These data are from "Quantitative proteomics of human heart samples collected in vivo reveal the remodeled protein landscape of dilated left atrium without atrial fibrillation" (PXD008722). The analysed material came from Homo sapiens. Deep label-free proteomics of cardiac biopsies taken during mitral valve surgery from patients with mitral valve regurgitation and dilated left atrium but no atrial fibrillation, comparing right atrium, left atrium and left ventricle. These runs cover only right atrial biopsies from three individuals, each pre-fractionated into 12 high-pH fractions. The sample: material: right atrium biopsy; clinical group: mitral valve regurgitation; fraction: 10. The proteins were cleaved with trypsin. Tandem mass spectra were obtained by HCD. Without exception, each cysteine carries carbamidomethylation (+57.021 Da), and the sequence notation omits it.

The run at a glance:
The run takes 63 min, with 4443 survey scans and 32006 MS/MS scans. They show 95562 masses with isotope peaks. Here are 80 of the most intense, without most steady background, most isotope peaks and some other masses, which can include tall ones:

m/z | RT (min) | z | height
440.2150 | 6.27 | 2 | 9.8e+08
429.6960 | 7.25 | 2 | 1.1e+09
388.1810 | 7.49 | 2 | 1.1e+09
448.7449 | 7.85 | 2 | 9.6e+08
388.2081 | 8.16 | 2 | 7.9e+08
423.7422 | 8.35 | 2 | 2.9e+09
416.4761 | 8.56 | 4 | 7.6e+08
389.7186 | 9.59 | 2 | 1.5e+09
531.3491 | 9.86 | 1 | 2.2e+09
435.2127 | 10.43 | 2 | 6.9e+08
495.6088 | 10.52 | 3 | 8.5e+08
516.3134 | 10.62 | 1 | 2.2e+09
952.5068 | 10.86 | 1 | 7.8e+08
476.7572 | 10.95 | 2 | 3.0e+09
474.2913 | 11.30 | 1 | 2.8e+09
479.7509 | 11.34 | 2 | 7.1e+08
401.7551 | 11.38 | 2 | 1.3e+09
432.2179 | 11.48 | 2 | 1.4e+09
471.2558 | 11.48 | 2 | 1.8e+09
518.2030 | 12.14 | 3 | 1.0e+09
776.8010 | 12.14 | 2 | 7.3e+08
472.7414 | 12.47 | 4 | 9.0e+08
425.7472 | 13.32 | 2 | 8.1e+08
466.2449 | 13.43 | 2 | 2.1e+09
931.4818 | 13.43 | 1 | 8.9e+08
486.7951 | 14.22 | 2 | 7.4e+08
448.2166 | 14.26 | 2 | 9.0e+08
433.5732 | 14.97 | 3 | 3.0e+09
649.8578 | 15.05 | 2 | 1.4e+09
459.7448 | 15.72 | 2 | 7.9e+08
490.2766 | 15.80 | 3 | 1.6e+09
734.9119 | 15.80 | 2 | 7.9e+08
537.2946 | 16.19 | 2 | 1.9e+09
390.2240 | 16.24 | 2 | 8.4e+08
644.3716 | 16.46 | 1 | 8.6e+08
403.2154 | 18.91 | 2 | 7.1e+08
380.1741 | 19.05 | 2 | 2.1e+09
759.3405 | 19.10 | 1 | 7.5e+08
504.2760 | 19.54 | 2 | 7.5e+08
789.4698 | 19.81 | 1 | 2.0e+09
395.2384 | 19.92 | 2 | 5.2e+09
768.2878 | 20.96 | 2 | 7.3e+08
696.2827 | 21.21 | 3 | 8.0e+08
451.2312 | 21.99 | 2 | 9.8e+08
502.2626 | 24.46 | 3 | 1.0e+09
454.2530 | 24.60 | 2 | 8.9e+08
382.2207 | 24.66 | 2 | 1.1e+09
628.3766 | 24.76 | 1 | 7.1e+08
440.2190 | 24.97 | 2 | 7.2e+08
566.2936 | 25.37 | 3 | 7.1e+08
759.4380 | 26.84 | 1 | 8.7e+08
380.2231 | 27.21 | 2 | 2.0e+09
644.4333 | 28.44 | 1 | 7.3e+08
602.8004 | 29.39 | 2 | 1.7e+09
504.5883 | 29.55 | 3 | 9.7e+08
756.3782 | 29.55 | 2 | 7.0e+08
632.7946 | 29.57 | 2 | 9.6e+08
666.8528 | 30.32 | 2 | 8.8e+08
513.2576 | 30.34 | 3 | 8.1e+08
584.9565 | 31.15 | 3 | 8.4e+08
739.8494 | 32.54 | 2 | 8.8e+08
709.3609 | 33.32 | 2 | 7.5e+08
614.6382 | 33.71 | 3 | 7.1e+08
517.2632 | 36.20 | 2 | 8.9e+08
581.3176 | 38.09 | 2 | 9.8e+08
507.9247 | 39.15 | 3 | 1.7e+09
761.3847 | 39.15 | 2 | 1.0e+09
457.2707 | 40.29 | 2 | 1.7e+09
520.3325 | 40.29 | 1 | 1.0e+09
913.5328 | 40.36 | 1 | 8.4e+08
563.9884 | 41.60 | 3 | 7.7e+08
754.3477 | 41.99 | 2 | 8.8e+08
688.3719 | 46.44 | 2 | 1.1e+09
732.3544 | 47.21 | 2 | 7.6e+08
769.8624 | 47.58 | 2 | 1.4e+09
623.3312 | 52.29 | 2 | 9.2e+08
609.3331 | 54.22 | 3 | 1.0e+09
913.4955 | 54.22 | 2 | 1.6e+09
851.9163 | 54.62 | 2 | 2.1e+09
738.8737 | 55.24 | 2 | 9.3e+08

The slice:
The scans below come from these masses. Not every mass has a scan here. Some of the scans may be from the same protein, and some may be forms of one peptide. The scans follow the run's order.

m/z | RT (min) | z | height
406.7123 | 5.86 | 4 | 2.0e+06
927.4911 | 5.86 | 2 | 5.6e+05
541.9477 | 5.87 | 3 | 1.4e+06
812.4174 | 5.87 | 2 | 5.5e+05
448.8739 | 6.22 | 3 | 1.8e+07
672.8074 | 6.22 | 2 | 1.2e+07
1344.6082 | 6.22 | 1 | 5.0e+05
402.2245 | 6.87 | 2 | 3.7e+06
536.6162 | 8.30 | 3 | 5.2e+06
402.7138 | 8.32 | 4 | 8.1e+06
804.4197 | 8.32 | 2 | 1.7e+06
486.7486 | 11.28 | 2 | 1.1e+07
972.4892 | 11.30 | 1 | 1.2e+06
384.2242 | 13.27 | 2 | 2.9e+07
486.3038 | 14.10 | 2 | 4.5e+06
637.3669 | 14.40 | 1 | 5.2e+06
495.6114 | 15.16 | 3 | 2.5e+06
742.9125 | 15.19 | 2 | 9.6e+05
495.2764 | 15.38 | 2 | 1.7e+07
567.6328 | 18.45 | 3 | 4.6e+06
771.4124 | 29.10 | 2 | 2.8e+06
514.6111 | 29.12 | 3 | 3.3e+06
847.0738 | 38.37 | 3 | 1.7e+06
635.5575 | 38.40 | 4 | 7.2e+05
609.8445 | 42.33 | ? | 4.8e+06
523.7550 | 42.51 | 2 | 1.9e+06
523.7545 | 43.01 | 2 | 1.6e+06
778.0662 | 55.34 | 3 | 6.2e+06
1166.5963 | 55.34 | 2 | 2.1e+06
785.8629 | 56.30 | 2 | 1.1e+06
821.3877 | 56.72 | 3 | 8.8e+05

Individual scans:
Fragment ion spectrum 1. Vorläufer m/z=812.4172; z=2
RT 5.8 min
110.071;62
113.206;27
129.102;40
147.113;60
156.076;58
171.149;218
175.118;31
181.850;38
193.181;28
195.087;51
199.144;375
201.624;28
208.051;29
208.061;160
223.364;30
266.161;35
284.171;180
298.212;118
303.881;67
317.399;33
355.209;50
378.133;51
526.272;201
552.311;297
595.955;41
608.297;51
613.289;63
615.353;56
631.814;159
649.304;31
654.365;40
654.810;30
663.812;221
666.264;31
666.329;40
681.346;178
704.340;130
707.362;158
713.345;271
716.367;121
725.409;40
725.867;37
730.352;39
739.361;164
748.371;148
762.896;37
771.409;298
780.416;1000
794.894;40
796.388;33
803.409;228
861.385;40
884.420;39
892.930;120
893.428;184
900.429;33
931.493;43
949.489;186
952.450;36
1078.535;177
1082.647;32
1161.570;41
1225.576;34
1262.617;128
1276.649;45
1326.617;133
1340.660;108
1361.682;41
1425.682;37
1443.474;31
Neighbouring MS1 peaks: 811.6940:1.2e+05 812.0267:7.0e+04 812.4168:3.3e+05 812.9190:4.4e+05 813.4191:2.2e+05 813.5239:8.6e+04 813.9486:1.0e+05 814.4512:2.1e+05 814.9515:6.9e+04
Labelled peaks: {"y1 +K": 147.113, "y2 +H": 284.171, "y3 +A": 355.209, "y5 +GN": 526.272, "y6 +K": 654.365, "y7 +A": 725.409, "y9 +HS": 949.489, "y10 +E": 1078.535, "y11 +M(+15.99)": 1225.576, "y11++": 613.289, "y12 +T": 1326.617, "y12++": 663.812, "y13 +V": 1425.682, "y13++": 713.345, "b2 +VV": 199.144, "b3 +V": 298.212, "b13": 1340.660, "b14++ +H": 739.361, "y1-H2O": 129.102, "y2-H2O": 266.161, "y9-H2O": 931.493, "y11-CH4SO": 1161.570, "y12-CH4SO": 1262.617, "y12-CH4SO++": 631.814, "y12-H2O++": 654.810, "y13-CH4SO": 1361.682, "y13-CH4SO++": 681.346, "y13-H2O++": 704.340, "b9-H2O": 952.450, "b14-H2O++": 730.352, "a2": 171.149, "prec-CH4SO++": 780.416, "prec-H2O++": 803.409, "internal TM(+15.99)E": 378.133, "immonium H": 110.071}
Peptide call: VVVTM(+15.99)EHSAKGNAHK
Posterior probability: 99%

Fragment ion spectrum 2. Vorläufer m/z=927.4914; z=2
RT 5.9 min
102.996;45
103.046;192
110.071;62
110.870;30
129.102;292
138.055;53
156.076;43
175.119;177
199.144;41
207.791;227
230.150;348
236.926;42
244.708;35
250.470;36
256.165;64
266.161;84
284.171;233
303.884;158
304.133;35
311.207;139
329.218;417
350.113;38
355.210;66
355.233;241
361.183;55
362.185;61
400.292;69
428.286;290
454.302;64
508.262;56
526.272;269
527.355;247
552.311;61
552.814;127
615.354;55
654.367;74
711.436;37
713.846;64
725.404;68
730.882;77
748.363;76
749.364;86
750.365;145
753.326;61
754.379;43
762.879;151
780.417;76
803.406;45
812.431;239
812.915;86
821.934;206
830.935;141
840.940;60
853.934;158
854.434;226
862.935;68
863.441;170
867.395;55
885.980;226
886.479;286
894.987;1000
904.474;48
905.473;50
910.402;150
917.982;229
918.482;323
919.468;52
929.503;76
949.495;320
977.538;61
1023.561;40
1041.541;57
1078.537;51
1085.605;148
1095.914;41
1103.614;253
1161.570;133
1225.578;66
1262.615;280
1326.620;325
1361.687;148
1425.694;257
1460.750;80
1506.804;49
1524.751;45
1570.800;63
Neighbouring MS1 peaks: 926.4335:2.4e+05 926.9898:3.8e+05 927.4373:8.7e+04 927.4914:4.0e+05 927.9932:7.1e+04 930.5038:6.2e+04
Labelled peaks: {"y2 +HK": 284.171, "y3 +A": 355.210, "y5 +GN": 526.272, "y6 +K": 654.367, "y7 +A": 725.404, "y8 +S": 812.431, "y9 +H": 949.495, "y10 +E": 1078.537, "y11 +M(+15.99)": 1225.578, "y12 +T": 1326.620, "y13 +V": 1425.694, "y14 +V": 1524.751, "y14++": 762.879, "b2 +TK": 230.150, "b3 +V": 329.218, "b4 +V": 428.286, "b5 +V": 527.355, "b8 +TM(+15.99)E": 904.474, "b9 +H": 1041.541, "b16++": 853.934, "y1-H2O": 129.102, "y2-H2O": 266.161, "y11-CH4SO": 1161.570, "y12-CH4SO": 1262.615, "y13-CH4SO": 1361.687, "y14-CH4SO": 1460.750, "y14-CH4SO++": 730.882, "y15-H2O++": 803.406, "b3-H2O": 311.207, "b7-CH4SO": 711.436, "b9-CH4SO": 977.538, "a4": 400.292, "prec-CH4SO++": 894.987, "prec-H2O++": 917.982, "prec-NH3++": 918.482, "internal VV": 199.144, "immonium H": 110.071, "b16++ M+1": 854.434, "b8 M+1": 905.473}
Peptide call: TKVVVTM(+15.99)EHSAKGNAHK with an M+1 precursor
Posterior probability: 99%

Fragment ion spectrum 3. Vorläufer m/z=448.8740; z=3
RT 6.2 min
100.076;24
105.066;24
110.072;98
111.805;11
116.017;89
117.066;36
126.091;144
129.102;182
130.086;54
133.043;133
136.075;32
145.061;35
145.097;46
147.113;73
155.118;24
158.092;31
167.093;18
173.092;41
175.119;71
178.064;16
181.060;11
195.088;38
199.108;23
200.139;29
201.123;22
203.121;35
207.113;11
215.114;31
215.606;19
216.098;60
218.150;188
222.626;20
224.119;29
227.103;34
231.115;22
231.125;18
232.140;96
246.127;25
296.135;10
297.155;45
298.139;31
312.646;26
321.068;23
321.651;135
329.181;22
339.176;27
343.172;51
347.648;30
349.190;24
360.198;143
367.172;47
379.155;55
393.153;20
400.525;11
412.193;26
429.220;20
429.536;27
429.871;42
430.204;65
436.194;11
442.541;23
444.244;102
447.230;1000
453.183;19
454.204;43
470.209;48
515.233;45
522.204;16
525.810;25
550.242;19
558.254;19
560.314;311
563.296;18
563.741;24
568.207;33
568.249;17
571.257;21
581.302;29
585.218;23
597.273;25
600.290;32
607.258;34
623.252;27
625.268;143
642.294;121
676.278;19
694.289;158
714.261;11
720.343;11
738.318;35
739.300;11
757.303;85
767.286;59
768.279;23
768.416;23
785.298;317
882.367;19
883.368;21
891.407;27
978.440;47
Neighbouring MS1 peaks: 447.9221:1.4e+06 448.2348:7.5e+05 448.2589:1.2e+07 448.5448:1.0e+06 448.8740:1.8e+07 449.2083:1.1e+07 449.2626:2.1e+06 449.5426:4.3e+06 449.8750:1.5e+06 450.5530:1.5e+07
Labelled peaks: {"y1 +R": 175.119, "y2 +G": 232.140, "y3 +Q": 360.198, "y4 +S": 447.230, "y4++": 224.119, "y5 +I": 560.314, "y6 +C": 720.343, "y9 +GGG": 891.407, "y10 +S": 978.440, "y11++ +H": 558.254, "b2 +AT": 173.092, "b4 +GH": 367.172, "b5 +S": 454.204, "b7 +GG": 568.249, "b8 +G": 625.268, "b9 +C": 785.298, "b9++": 393.153, "y1-NH3": 158.092, "y2-NH3": 215.114, "y3-NH3": 343.172, "y4-H2O": 429.220, "y4-NH3": 430.204, "y4-NH3++": 215.606, "b5-H2O": 436.194, "b7-H2O": 550.242, "b8-H2O": 607.258, "b9-H2O": 767.286, "a2": 145.097, "a4": 339.176, "a8": 597.273, "a9": 757.303, "internal SG-CO": 117.066, "internal SG": 145.061, "internal GH-CO": 167.093, "internal GH": 195.088, "internal IS": 201.123, "internal SQ": 216.098, "internal TGH": 296.135, "internal ISQ": 329.181, "immonium H": 110.072, "immonium C(cam)": 133.043}
Peptide call: ATGHSGGGCISQGR
Posterior probability: 99%

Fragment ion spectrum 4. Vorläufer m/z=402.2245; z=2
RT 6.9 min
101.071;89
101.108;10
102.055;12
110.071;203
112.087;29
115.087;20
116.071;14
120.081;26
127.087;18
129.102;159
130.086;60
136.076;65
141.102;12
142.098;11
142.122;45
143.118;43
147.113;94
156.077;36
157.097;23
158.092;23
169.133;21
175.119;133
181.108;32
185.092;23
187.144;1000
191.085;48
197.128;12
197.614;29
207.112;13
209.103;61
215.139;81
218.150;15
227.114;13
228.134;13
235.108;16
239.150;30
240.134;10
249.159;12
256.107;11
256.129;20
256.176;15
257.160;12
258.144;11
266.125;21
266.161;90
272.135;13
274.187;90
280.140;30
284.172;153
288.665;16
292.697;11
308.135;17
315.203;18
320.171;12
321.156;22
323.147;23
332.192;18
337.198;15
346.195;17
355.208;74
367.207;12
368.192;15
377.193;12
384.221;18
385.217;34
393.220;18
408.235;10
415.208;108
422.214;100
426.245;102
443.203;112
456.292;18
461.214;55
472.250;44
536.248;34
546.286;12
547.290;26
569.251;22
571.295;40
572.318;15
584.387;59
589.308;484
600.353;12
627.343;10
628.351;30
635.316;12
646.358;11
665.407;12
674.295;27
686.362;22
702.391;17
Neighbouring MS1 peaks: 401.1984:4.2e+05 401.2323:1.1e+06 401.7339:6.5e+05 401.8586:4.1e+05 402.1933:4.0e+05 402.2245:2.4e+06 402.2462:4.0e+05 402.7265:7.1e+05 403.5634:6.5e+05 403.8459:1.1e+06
Labelled peaks: {"y1 +K": 147.113, "y2 +H": 284.172, "y3 +A": 355.208, "y4 +A": 426.245, "y5 +Y": 589.308, "y6 +I": 702.391, "b2 +TI": 215.139, "y1-H2O": 129.102, "y1-NH3": 130.086, "y2-H2O": 266.161, "y3-H2O": 337.198, "y4-H2O": 408.235, "b2-H2O": 197.128, "a2": 187.144, "prec-H2O++": 393.220, "internal AH-CO": 181.108, "internal YA-CO": 207.112, "internal AH": 209.103, "internal YA": 235.108, "internal AAH": 280.140, "internal YAAH": 443.203, "immonium K": 101.108, "immonium H": 110.071, "immonium Y": 136.076}
Peptide call: TIYAAHK
Posterior probability: 99%

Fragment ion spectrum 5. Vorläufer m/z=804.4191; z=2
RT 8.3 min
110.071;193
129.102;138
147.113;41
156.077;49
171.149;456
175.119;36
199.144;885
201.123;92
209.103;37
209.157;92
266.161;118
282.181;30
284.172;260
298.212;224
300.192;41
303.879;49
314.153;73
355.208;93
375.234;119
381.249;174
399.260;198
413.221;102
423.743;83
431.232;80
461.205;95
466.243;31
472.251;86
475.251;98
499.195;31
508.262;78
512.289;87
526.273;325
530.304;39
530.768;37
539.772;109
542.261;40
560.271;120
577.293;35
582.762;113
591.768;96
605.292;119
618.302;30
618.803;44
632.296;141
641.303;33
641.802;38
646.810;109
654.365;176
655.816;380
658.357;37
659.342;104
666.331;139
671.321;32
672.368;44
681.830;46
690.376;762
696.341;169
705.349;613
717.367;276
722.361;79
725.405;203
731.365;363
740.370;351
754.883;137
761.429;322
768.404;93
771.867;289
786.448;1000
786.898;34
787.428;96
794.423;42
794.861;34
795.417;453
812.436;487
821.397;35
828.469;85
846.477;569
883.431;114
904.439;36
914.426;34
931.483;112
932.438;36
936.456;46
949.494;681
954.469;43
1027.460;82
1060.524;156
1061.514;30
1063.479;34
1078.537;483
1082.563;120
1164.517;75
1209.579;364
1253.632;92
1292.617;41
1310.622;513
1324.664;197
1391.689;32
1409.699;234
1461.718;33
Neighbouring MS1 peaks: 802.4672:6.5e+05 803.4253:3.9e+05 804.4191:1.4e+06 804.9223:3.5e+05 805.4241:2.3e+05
Compared with scan 1, the neutral mass is about 16.00 Da lighter. Shared peaks include scan 1's y1, y2, y3, y5, y6, y7, y9 and y10. Moved by the same mass, divided by the ion's charge: that scan's b13 to 1324.664, b14++ to 731.365, y11 to 1209.579, y11++ to 605.292, y12 to 1310.622.
Labelled peaks: {"y1 +K": 147.113, "y2 +H": 284.172, "y3 +A": 355.208, "y5 +GN": 526.273, "y6 +K": 654.365, "y7 +A": 725.405, "y8 +S": 812.436, "y9 +H": 949.494, "y9++": 475.251, "y10 +E": 1078.537, "y10++": 539.772, "y11 +M": 1209.579, "y11++": 605.292, "y12 +T": 1310.622, "y12++": 655.816, "y13 +V": 1409.699, "y13++": 705.349, "y14++ +V": 754.883, "b2 +VV": 199.144, "b3 +V": 298.212, "b4 +T": 399.260, "b5 +M": 530.304, "b6 +E": 659.342, "b8 +HS": 883.431, "b9 +A": 954.469, "b10 +K": 1082.563, "b12 +GN": 1253.632, "b13 +A": 1324.664, "b14 +H": 1461.718, "b14++": 731.365, "y1-H2O": 129.102, "y2-H2O": 266.161, "y8-H2O": 794.423, "y9-H2O": 931.483, "y9-H2O++": 466.243, "y10-H2O": 1060.524, "y10-NH3": 1061.514, "y10-H2O++": 530.768, "y12-H2O": 1292.617, "y12-H2O++": 646.810, "y13-H2O": 1391.689, "y13-H2O++": 696.341, "b4-H2O": 381.249, "b5-H2O": 512.289, "b9-H2O": 936.456, "b12-NH3++": 618.803, "b14-H2O++": 722.361, "a2": 171.149, "prec-H2O++": 795.417, "internal VT": 201.123, "internal AH": 209.103, "internal VVT-H2O": 282.181, "internal VVT": 300.192, "internal VVTM": 431.232, "internal VTME": 461.205, "internal TMEH": 499.195, "immonium H": 110.071}
Peptide call: VVVTMEHSAKGNAHK
Posterior probability: 99%

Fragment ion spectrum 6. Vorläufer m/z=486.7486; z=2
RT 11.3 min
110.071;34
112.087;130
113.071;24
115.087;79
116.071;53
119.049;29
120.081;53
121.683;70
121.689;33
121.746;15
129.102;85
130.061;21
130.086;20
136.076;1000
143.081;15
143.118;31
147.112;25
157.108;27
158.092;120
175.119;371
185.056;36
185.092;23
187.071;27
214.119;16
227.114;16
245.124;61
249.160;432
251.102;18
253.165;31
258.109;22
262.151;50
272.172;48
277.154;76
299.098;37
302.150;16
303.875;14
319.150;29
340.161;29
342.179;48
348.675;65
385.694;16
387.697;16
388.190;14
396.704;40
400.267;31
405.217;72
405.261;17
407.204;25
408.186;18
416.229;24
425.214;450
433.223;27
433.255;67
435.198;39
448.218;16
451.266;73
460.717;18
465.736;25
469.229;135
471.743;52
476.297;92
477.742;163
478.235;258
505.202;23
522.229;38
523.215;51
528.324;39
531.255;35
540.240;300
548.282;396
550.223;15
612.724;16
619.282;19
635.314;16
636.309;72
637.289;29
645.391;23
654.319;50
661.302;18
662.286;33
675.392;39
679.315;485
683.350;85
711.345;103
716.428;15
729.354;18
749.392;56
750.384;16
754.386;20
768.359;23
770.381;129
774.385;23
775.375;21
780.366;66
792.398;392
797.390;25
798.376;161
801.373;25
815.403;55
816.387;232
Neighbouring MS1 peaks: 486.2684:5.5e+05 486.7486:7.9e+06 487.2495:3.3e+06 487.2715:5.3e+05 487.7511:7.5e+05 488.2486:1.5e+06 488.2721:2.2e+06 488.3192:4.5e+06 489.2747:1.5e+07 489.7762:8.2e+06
Labelled peaks: {"y1 +R": 175.119, "y2 +S": 262.151, "y3 +Y": 425.214, "y4 +D": 540.240, "y5++ +R": 348.675, "y6++ +L": 405.217, "b2 +YL": 277.154, "b3 +R": 433.255, "b4 +D": 548.282, "b5 +Y": 711.345, "b6 +S": 798.376, "y1-H2O": 157.108, "y1-NH3": 158.092, "y2-NH3": 245.124, "y3-H2O": 407.204, "y3-NH3": 408.186, "y4-H2O": 522.229, "y4-NH3": 523.215, "y5-NH3": 679.315, "y5-NH3++": 340.161, "y6-NH3": 792.398, "y6-NH3++": 396.704, "b3-NH3": 416.229, "b4-NH3": 531.255, "b6-H2O": 780.366, "a2": 249.160, "a3": 405.261, "a5": 683.350, "a6": 770.381, "prec-H2O++": 477.742, "prec-NH3++": 478.235, "internal YS": 251.102, "internal RDY": 435.198, "immonium R-NH3": 112.087, "immonium Y": 136.076}
Peptide call: YLRDYSR
Posterior probability: 99%

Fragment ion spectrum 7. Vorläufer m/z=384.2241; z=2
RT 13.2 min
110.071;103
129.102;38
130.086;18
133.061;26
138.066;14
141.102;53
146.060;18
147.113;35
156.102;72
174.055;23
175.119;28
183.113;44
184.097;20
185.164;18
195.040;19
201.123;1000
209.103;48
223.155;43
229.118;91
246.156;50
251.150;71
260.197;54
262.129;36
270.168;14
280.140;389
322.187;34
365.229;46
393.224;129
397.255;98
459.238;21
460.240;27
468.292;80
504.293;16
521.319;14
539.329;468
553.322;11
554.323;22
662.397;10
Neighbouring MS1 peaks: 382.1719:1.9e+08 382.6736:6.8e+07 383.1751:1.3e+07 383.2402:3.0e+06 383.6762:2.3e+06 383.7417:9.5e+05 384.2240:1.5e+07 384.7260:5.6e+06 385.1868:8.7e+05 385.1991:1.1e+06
Labelled peaks: {"y1 +K": 147.113, "y2 +I": 260.197, "y3 +H": 397.255, "y4 +A": 468.292, "y5 +A": 539.329, "y5++": 270.168, "b2 +DI": 229.118, "y1-H2O": 129.102, "y1-NH3": 130.086, "a2": 201.123, "internal AH": 209.103, "internal HI-CO": 223.155, "internal HI": 251.150, "internal AAH": 280.140, "internal AHI": 322.187, "internal IAAH": 393.224, "immonium H": 110.071}
Peptide call: DIAAHIK
Posterior probability: 99%

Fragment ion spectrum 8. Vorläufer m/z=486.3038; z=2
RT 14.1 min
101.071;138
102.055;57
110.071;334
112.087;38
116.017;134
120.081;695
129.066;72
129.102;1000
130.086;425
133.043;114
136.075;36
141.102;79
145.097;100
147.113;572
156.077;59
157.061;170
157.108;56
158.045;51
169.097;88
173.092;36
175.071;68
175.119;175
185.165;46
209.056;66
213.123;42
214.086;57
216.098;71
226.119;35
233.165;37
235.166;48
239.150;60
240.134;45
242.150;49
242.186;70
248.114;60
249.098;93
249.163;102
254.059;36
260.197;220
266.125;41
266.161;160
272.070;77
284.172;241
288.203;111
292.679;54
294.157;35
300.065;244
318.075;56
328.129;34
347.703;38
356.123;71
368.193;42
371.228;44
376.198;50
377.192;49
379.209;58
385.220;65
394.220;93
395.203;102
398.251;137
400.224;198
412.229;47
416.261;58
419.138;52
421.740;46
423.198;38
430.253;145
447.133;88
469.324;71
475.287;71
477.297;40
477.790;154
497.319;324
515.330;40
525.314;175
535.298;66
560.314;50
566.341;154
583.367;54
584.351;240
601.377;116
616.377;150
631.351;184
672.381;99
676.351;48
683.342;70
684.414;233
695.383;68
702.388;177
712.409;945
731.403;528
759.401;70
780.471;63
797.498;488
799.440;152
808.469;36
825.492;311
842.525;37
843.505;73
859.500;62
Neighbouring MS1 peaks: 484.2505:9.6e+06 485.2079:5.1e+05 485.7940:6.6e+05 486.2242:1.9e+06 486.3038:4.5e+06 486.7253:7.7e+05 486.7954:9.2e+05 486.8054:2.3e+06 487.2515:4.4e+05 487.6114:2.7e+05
Labelled peaks: {"y1 +K": 147.113, "y2 +L": 260.197, "y4 +SQ": 475.287, "b3 +RQL": 398.251, "b4 +V": 497.319, "b4++": 249.163, "b5 +S": 584.351, "b5++": 292.679, "b6 +Q": 712.409, "b7 +L": 825.492, "y1-H2O": 129.102, "y1-NH3": 130.086, "y2-H2O": 242.186, "y3-NH3": 371.228, "b5-H2O": 566.341, "b6-NH3": 695.383, "b6-H2O++": 347.703, "b7-NH3": 808.469, "a4": 469.324, "a6": 684.414, "a7": 797.498, "prec-H2O++": 477.297, "prec-NH3++": 477.790, "immonium Q": 101.071, "immonium R-NH3": 112.087}
Peptide call: RQLVSQLK
Posterior probability: 99%

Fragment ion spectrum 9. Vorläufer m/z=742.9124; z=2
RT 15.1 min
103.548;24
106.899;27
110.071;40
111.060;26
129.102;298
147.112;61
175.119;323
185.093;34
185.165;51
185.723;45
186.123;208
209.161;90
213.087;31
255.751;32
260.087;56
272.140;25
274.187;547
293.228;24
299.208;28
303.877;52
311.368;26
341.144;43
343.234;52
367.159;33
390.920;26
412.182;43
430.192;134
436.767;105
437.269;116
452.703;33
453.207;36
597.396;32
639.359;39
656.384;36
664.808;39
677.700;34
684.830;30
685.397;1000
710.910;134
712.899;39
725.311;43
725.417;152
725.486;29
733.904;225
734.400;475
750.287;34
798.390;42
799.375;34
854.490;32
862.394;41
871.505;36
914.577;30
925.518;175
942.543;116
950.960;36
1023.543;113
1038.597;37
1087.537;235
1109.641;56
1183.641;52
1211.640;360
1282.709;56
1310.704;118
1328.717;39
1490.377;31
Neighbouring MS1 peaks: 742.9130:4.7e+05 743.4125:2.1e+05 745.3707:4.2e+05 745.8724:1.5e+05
Labelled peaks: {"y1 +R": 175.119, "y2 +V": 274.187, "y5 +PRE": 656.384, "y7 +SK": 871.505, "y8 +A": 942.543, "y13++": 685.397, "b3 +DGS": 260.087, "b5 +VA": 430.192, "b12": 1211.640, "b13 +V": 1310.704, "y5-NH3": 639.359, "y7-NH3": 854.490, "y8-NH3": 925.518, "y9-NH3": 1038.597, "y10-NH3": 1109.641, "b4-H2O": 341.144, "b5-H2O": 412.182, "a12": 1183.641, "a13": 1282.709, "prec-H2O++": 733.904, "prec-NH3++": 734.400}
Peptide call: DGSVAIASKPREVR
Posterior probability: 99%

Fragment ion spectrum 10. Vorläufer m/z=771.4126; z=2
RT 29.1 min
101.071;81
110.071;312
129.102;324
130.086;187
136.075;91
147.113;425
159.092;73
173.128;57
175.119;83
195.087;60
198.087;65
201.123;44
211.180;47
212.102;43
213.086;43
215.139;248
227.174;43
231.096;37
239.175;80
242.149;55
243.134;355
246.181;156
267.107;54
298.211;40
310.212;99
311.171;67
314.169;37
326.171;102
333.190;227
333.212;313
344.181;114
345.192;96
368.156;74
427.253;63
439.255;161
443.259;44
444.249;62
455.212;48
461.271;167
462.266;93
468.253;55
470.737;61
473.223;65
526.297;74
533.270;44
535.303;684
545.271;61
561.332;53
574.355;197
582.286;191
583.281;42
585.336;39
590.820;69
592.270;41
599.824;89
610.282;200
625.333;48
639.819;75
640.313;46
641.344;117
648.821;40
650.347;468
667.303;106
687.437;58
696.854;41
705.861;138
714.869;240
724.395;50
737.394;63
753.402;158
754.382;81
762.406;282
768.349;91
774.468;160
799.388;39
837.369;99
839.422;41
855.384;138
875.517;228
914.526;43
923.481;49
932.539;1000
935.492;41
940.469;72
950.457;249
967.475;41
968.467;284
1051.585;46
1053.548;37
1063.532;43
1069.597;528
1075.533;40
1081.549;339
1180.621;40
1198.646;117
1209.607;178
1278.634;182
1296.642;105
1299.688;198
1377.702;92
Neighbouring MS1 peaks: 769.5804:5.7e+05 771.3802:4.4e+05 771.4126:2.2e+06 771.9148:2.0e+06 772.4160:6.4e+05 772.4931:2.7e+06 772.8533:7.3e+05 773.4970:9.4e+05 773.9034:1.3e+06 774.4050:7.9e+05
Labelled peaks: {"y1 +K": 147.113, "y2 +V": 246.181, "y3 +S": 333.212, "y4 +Q": 461.271, "y5 +L": 574.355, "y6 +I": 687.437, "y7 +S": 774.468, "y8 +T": 875.517, "y9 +G": 932.539, "y10 +H": 1069.597, "y10++": 535.303, "y11 +E": 1198.646, "y11++": 599.824, "y12 +T": 1299.688, "y12++": 650.347, "y13++ +E": 714.869, "b2 +IE": 243.134, "b3 +T": 344.181, "b4 +E": 473.223, "b5 +H": 610.282, "b6 +G": 667.303, "b7 +T": 768.349, "b8 +S": 855.384, "b9 +I": 968.467, "b10 +L": 1081.549, "b11 +Q": 1209.607, "b12 +S": 1296.642, "b12++": 648.821, "y1-H2O": 129.102, "y1-NH3": 130.086, "y4-H2O": 443.259, "y4-NH3": 444.249, "y9-H2O": 914.526, "y10-H2O": 1051.585, "y10-H2O++": 526.297, "y11-H2O": 1180.621, "y11-H2O++": 590.820, "y12-H2O++": 641.344, "y13-H2O++": 705.861, "b3-H2O": 326.171, "b4-H2O": 455.212, "b5-H2O": 592.270, "b8-H2O": 837.369, "b9-H2O": 950.457, "b10-H2O": 1063.532, "b12-H2O": 1278.634, "b12-H2O++": 639.819, "b12-NH3++": 640.313, "b13-H2O": 1377.702, "a2": 215.139, "a5": 582.286, "a9": 940.469, "prec-H2O++": 762.406, "internal SI-CO": 173.128, "internal HG": 195.087, "internal SI": 201.123, "internal ET-H2O": 213.086, "internal IL": 227.174, "internal ET": 231.096, "internal LQ": 242.149, "internal EH": 267.107, "internal TEH": 368.156, "immonium Q": 101.071, "immonium H": 110.071}
Peptide call: IETEHGTSILQSVK
Posterior probability: 99%

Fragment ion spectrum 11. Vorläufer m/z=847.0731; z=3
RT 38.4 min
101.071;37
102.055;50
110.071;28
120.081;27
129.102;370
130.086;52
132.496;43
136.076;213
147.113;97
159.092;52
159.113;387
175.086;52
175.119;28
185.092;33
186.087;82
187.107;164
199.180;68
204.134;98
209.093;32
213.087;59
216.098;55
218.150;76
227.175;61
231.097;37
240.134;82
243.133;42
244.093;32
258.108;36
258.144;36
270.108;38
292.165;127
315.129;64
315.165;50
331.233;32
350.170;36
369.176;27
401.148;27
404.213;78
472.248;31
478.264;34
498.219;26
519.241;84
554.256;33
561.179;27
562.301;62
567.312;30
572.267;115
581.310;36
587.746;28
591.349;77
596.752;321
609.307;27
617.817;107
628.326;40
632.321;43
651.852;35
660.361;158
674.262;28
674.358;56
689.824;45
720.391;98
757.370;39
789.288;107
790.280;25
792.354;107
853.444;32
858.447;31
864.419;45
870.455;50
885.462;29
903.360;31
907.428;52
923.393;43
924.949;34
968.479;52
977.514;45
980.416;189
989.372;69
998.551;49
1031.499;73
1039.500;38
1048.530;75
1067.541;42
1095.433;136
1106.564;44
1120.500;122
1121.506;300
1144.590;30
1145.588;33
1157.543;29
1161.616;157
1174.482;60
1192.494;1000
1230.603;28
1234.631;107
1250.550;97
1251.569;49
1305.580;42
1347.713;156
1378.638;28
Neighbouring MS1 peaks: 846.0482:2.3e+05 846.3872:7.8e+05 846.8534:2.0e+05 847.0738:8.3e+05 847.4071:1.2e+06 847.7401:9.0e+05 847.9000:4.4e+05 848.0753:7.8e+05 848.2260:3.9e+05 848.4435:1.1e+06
Labelled peaks: {"y1 +K": 147.113, "y2 +G": 204.134, "y4 +AE": 404.213, "y5 +D": 519.241, "y6 +I": 632.321, "y7 +C": 792.354, "y8 +M": 923.393, "y9 +G": 980.416, "y10 +D": 1095.433, "y11 +P": 1192.494, "y11++": 596.752, "y12 +I": 1305.580, "b2 +SV": 187.107, "b3 +Y": 350.170, "b4 +K": 478.264, "b5 +L": 591.349, "b6 +E": 720.391, "b9 +KEE": 1106.564, "b10 +Q": 1234.631, "b10++": 617.817, "b11 +I": 1347.713, "b11++": 674.358, "y1-H2O": 129.102, "y1-NH3": 130.086, "y3-H2O": 315.165, "y11-H2O": 1174.482, "y11-H2O++": 587.746, "b10-NH3++": 609.307, "a2": 159.113, "internal PD-CO": 185.092, "internal PD": 213.087, "internal EK-H2O": 240.134, "internal LE": 243.133, "internal EQ": 258.108, "internal EK": 258.144, "internal PDG": 270.108, "internal YK": 292.165, "internal PDGM": 401.148, "internal PDGMC": 561.179, "internal PDGMCI": 674.262, "immonium Q": 101.071, "immonium E": 102.055, "immonium Y": 136.076}
Peptide call: SVYKLEKEEQIPDGMCIDAEGK
Posterior probability: 99%

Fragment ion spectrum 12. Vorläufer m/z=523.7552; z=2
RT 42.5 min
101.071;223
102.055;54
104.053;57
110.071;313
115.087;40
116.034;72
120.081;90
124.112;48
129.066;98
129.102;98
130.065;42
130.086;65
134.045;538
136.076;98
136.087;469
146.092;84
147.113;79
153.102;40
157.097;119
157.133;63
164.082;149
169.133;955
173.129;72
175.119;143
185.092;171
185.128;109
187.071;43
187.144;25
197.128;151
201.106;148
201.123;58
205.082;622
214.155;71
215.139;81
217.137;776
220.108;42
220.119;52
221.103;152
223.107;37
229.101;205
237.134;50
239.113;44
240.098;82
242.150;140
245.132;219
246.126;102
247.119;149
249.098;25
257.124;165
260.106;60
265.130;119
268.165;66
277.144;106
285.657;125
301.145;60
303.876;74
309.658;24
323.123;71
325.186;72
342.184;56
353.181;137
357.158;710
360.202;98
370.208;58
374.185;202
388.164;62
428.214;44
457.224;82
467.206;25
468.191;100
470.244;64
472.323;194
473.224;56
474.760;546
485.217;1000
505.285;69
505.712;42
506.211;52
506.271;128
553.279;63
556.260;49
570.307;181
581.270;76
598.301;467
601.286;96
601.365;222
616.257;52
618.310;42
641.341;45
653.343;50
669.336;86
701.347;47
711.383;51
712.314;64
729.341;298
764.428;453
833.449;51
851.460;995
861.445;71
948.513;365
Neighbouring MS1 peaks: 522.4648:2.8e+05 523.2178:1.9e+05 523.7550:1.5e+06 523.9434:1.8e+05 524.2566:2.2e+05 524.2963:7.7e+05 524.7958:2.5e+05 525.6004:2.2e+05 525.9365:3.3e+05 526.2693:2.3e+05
Labelled peaks: {"y1 +N(+0.98)": 134.045, "y2 +A": 205.082, "b2 +LM": 245.132, "b3 +P": 342.184, "b4 +M": 473.224, "b5 +Q": 601.286, "b6 +Q": 729.341, "y1-H2O": 116.034, "y2-H2O": 187.071, "y4-H2O": 428.214, "b6-NH3": 712.314, "a2": 217.137, "a6": 701.347, "immonium Q": 101.071, "immonium M": 104.053}
Peptide call: LMPMQQIAN(+0.98)
Posterior probability: 99%

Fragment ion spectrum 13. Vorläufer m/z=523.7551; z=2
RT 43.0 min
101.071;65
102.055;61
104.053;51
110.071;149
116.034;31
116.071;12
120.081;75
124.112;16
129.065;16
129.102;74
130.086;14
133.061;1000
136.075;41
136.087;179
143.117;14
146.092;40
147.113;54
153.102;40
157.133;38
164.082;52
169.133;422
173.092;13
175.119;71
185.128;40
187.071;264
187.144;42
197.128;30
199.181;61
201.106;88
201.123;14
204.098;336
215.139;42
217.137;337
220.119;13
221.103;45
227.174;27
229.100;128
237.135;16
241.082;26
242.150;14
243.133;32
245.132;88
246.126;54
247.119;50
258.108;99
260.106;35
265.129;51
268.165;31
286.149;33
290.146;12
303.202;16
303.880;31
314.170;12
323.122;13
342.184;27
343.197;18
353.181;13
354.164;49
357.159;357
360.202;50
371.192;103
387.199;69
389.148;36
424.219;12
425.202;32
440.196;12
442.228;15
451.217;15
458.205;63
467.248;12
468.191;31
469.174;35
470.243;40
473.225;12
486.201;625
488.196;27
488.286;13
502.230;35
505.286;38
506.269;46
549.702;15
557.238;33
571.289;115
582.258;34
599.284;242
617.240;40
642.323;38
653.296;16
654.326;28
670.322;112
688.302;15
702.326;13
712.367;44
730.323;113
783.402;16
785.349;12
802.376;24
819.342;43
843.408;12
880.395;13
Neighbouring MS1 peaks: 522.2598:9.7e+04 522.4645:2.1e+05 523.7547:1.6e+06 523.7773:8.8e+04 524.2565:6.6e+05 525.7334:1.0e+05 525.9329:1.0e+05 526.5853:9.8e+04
Same precursor as scan 12. A modification may sit on another residue here, which would move the fragments between the two sites. Shared peaks include scan 12's b2, b3 and b4.
Labelled peaks: {"y1 +N": 133.061, "y2 +A": 204.098, "y7": 802.376, "b2 +LM": 245.132, "b3 +P": 342.184, "b4 +M": 473.225, "b6 +QQ(+0.98)": 730.323, "b7 +I": 843.408, "y1-NH3": 116.034, "y2-NH3": 187.071, "y6-NH3": 688.302, "y7-NH3": 785.349, "a2": 217.137, "a6": 702.326, "internal Q(+0.98)IA": 314.170, "internal PMQ": 357.159, "internal QQ(+0.98)I": 371.192, "internal MQQ(+0.98)": 389.148, "internal QQ(+0.98)IA": 442.228, "internal PMQQ(+0.98)": 486.201, "internal MPMQ": 488.196, "internal MQQ(+0.98)I": 502.230, "internal PMQQ(+0.98)I": 599.284, "internal PMQQ(+0.98)IA": 670.322, "immonium Q": 101.071, "immonium M": 104.053}
Peptide call: LMPMQQ(+0.98)IAN
Posterior probability: 60%
Other possibilities: LMPMQ(+0.98)QIAN - 35%

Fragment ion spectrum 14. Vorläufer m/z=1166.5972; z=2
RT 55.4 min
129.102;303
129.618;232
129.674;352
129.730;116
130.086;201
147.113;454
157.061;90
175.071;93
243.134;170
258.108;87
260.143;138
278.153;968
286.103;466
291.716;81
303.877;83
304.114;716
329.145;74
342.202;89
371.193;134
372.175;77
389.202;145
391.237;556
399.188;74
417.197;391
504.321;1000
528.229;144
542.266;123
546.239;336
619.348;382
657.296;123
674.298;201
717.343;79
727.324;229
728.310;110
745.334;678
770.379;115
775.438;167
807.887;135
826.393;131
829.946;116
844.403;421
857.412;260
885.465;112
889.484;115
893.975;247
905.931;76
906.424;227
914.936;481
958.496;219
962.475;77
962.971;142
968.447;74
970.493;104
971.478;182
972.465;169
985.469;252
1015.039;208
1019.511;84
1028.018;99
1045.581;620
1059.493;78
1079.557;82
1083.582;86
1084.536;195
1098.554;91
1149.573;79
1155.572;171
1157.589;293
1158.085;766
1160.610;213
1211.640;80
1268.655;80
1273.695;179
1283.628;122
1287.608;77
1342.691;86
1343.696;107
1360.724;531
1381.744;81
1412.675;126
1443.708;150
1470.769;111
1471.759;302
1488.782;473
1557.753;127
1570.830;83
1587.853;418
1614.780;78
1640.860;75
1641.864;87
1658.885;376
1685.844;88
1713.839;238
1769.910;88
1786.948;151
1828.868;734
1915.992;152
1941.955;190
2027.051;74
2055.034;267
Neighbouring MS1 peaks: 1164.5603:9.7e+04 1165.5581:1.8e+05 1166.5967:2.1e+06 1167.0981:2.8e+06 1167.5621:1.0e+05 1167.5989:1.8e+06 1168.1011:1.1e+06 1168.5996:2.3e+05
Labelled peaks: {"y1 +K": 147.113, "y2 +M": 278.153, "y3 +L": 391.237, "y4 +L": 504.321, "y5 +D": 619.348, "y7 +GV": 775.438, "y8 +N": 889.484, "y9 +R": 1045.581, "y10 +D": 1160.610, "y11 +L": 1273.695, "y12 +S": 1360.724, "y13 +Q": 1488.782, "y14 +V": 1587.853, "y15 +A": 1658.885, "y15++": 829.946, "y16 +Q": 1786.948, "y16++": 893.975, "y17 +E": 1915.992, "y17++": 958.496, "y18++ +I": 1015.039, "y19++ +E": 1079.557, "b2 +SS": 175.071, "b3 +E": 304.114, "b4 +I": 417.197, "b5 +E": 546.239, "b6 +Q": 674.298, "b7 +A": 745.334, "b8 +V": 844.403, "b9 +Q": 972.465, "b10 +S": 1059.493, "b12 +LD": 1287.608, "b13 +R": 1443.708, "b14 +N": 1557.753, "b15 +G": 1614.780, "b15++": 807.887, "b16 +V": 1713.839, "b17 +D": 1828.868, "b17++": 914.936, "b18 +L": 1941.955, "b18++": 971.478, "b19 +L": 2055.034, "b19++": 1028.018, "y1-H2O": 129.102, "y1-NH3": 130.086, "y2-H2O": 260.143, "y12-NH3": 1343.696, "y13-H2O": 1470.769, "y13-NH3": 1471.759, "y14-NH3": 1570.830, "y15-NH3": 1641.864, "y16-NH3": 1769.910, "y16-NH3++": 885.465, "b2-H2O": 157.061, "b3-H2O": 286.103, "b4-H2O": 399.188, "b5-H2O": 528.229, "b7-H2O": 727.324, "b7-NH3": 728.310, "b8-H2O": 826.393, "b14-H2O++": 770.379, "b17-H2O++": 905.931, "b17-NH3++": 906.424, "b18-H2O++": 962.475, "b18-NH3++": 962.971, "b19-NH3++": 1019.511, "b20-H2O++": 1084.536, "a4": 389.202, "a7": 717.343, "a16": 1685.844, "a19": 2027.051, "prec-H2O++": 1157.589, "prec-NH3++": 1158.085, "internal EI": 243.134, "internal EQ": 258.108, "internal EQA": 329.145, "internal DLL": 342.202, "internal IEQ": 371.193, "internal EIE": 372.175}
Peptide call: SSEIEQAVQSLDRNGVDLLMK
Posterior probability: 99%

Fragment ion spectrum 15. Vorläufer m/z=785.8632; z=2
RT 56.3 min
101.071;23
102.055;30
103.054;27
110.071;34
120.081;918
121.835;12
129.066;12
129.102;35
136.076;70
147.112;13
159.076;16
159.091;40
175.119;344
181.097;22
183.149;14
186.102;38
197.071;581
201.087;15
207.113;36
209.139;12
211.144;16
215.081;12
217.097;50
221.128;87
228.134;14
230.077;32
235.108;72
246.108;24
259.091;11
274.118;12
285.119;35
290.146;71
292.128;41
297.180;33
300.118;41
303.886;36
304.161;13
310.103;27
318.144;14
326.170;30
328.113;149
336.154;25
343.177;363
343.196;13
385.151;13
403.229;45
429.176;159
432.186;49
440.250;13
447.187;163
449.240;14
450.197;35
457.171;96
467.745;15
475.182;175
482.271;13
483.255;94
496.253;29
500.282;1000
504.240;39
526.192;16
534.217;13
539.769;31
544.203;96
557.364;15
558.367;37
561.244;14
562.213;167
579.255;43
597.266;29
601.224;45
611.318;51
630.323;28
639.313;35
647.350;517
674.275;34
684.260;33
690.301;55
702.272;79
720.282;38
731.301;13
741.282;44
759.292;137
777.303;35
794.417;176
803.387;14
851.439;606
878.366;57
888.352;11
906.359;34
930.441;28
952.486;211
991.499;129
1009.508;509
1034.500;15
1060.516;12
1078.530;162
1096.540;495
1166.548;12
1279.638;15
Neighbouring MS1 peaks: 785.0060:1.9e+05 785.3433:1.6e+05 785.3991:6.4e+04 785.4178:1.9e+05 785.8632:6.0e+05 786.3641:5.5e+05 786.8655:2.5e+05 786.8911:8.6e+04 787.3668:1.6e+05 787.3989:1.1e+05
Labelled peaks: {"y1 +R": 175.119, "y2 +D": 290.146, "y3 +L": 403.229, "y4 +P": 500.282, "y5 +F": 647.350, "y6 +F": 794.417, "y7 +G": 851.439, "y8 +T": 952.486, "y9 +G": 1009.508, "y10 +S": 1096.540, "b3 +(-17.03)-QDT": 328.113, "b4 +F": 475.182, "b5 +S": 562.213, "b7 +GT": 720.282, "b8 +G": 777.303, "y4-H2O": 482.271, "y4-NH3": 483.255, "y5-NH3": 630.323, "y8-H2O++": 467.745, "y9-H2O": 991.499, "y9-H2O++": 496.253, "y10-H2O": 1078.530, "y10-H2O++": 539.769, "b3-H2O": 310.103, "b4-H2O": 457.171, "b5-H2O": 544.203, "b6-H2O": 601.224, "b7-H2O": 702.272, "b8-H2O": 759.292, "b9-H2O": 906.359, "a3": 300.118, "a4": 447.187, "a5": 534.217, "internal GT": 159.076, "internal PL-CO": 183.149, "internal FS-CO": 207.113, "internal PL": 211.144, "internal FS-H2O": 217.097, "internal FS": 235.108, "internal SGT": 246.108, "internal FSG-H2O": 274.118, "internal FSG": 292.128, "internal TFS-H2O": 318.144, "internal PLD": 326.170, "internal TFS": 336.154, "immonium Q": 101.071, "immonium F": 120.081}
Peptide call: (-17.03)-QDTFSGTGFFPLDR
Posterior probability: 99%

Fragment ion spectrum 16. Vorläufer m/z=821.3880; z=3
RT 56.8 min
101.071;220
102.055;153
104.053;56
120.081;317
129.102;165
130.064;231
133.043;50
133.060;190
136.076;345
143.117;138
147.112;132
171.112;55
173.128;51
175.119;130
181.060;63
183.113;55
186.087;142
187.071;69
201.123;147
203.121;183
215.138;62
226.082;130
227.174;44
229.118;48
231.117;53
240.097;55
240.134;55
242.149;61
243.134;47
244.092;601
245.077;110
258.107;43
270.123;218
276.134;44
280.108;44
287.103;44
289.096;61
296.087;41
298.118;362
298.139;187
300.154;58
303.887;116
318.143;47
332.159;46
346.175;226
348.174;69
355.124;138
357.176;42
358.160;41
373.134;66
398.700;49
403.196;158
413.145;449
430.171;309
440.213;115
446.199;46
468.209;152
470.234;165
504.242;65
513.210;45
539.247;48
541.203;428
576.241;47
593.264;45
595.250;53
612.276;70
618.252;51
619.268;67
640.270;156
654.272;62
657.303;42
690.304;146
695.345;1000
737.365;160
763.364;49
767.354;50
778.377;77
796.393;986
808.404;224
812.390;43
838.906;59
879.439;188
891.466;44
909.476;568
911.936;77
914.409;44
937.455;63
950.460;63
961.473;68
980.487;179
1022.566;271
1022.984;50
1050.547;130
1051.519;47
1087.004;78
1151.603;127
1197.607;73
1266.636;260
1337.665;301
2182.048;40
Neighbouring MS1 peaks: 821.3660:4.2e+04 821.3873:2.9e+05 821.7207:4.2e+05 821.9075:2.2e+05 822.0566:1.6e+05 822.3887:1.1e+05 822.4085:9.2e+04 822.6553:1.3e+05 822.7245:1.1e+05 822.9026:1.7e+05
Labelled peaks: {"y1 +K": 147.112, "y4 +GHE": 470.234, "y6 +PQ": 695.345, "y6++": 348.174, "y7 +T": 796.393, "y7++": 398.700, "y8 +I": 909.476, "y9 +L": 1022.566, "y10 +E": 1151.603, "y11 +D": 1266.636, "y12 +A": 1337.665, "y16++": 911.936, "y17++ +V": 961.473, "b2 +(-17.03)-QW": 298.118, "b3 +D": 413.145, "b4 +Q": 541.203, "b5 +V": 640.270, "y1-H2O": 129.102, "y7-H2O": 778.377, "y8-H2O": 891.466, "y15-NH3++": 838.906, "b2-H2O": 280.108, "a2": 270.123, "a4": 513.210, "a5": 612.276, "internal QG": 186.087, "internal AD": 187.071, "internal VE-CO": 201.123, "internal IT": 215.138, "internal LI": 227.174, "internal VE": 229.118, "internal EQ-H2O": 240.097, "internal EL": 243.134, "internal DQ": 244.092, "internal DE": 245.077, "internal EQ": 258.107, "internal DLA": 300.154, "internal EQD-H2O": 355.124, "internal QVE": 357.176, "internal DEL": 358.160, "internal EQD": 373.134, "internal WDQ": 430.171, "immonium Q": 101.071, "immonium E": 102.055}
Peptide call: (-17.03)-QWDQVEQDLADELITPQGHEK
Posterior probability: 99%

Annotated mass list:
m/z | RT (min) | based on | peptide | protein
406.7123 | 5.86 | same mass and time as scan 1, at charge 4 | VVVTM(+15.99)EHSAKGNAHK | OXCT1
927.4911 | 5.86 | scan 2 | TKVVVTM(+15.99)EHSAKGNAHK with an M+1 precursor | OXCT1
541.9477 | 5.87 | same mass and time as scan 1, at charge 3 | VVVTM(+15.99)EHSAKGNAHK | OXCT1
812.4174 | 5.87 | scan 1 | VVVTM(+15.99)EHSAKGNAHK | OXCT1
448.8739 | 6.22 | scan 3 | ATGHSGGGCISQGR | FN3KRP
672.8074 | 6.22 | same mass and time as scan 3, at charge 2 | ATGHSGGGCISQGR | FN3KRP
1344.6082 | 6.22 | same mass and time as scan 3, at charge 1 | ATGHSGGGCISQGR | FN3KRP
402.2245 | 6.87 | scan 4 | TIYAAHK | SYNJ1
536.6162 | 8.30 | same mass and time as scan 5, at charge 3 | VVVTMEHSAKGNAHK | OXCT1
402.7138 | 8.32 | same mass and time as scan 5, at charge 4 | VVVTMEHSAKGNAHK | OXCT1
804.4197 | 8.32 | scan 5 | VVVTMEHSAKGNAHK | OXCT1
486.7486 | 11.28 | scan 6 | YLRDYSR | CCT7
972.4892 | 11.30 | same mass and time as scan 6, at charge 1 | YLRDYSR | CCT7
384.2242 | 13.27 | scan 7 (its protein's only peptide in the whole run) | DIAAHIK | DYNLL1 (rests on one peptide)
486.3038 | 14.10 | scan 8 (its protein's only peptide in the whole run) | RQLVSQLK | KANK1 (rests on one peptide)
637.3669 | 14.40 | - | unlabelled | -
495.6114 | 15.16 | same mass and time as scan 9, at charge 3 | DGSVAIASKPREVR | OXCT1
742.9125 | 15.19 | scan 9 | DGSVAIASKPREVR | OXCT1
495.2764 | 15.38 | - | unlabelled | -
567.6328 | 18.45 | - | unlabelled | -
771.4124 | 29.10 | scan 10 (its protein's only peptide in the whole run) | IETEHGTSILQSVK | FAM185A (rests on one peptide)
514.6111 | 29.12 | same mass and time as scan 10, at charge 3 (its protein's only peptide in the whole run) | IETEHGTSILQSVK | FAM185A (rests on one peptide)
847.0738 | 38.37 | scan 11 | SVYKLEKEEQIPDGMCIDAEGK | RGN
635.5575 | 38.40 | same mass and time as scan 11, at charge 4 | SVYKLEKEEQIPDGMCIDAEGK | RGN
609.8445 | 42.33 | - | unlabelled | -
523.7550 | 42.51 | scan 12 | LMPMQQIAN(+0.98) | OXCT1
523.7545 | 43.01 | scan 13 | LMPMQQ(+0.98)IAN (site uncertain) | OXCT1
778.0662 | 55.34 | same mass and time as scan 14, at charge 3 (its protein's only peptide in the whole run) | SSEIEQAVQSLDRNGVDLLMK | ARPC5L (rests on one peptide)
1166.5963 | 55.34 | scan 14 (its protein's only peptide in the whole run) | SSEIEQAVQSLDRNGVDLLMK | ARPC5L (rests on one peptide)
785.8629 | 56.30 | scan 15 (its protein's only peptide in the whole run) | (-17.03)-QDTFSGTGFFPLDR | USP15 (rests on one peptide)
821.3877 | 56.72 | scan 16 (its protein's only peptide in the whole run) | (-17.03)-QWDQVEQDLADELITPQGHEK | GNPTG (rests on one peptide)

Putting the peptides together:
- Scans 1, 2, 5, 9, 12 and 13: 4 peptides of Succinyl-CoA:3-ketoacid coenzyme A transferase 1, mitochondrial (OXCT1, P55809). These scans cover residues 177-190, 435-451 and 512-520 of its 520 residues.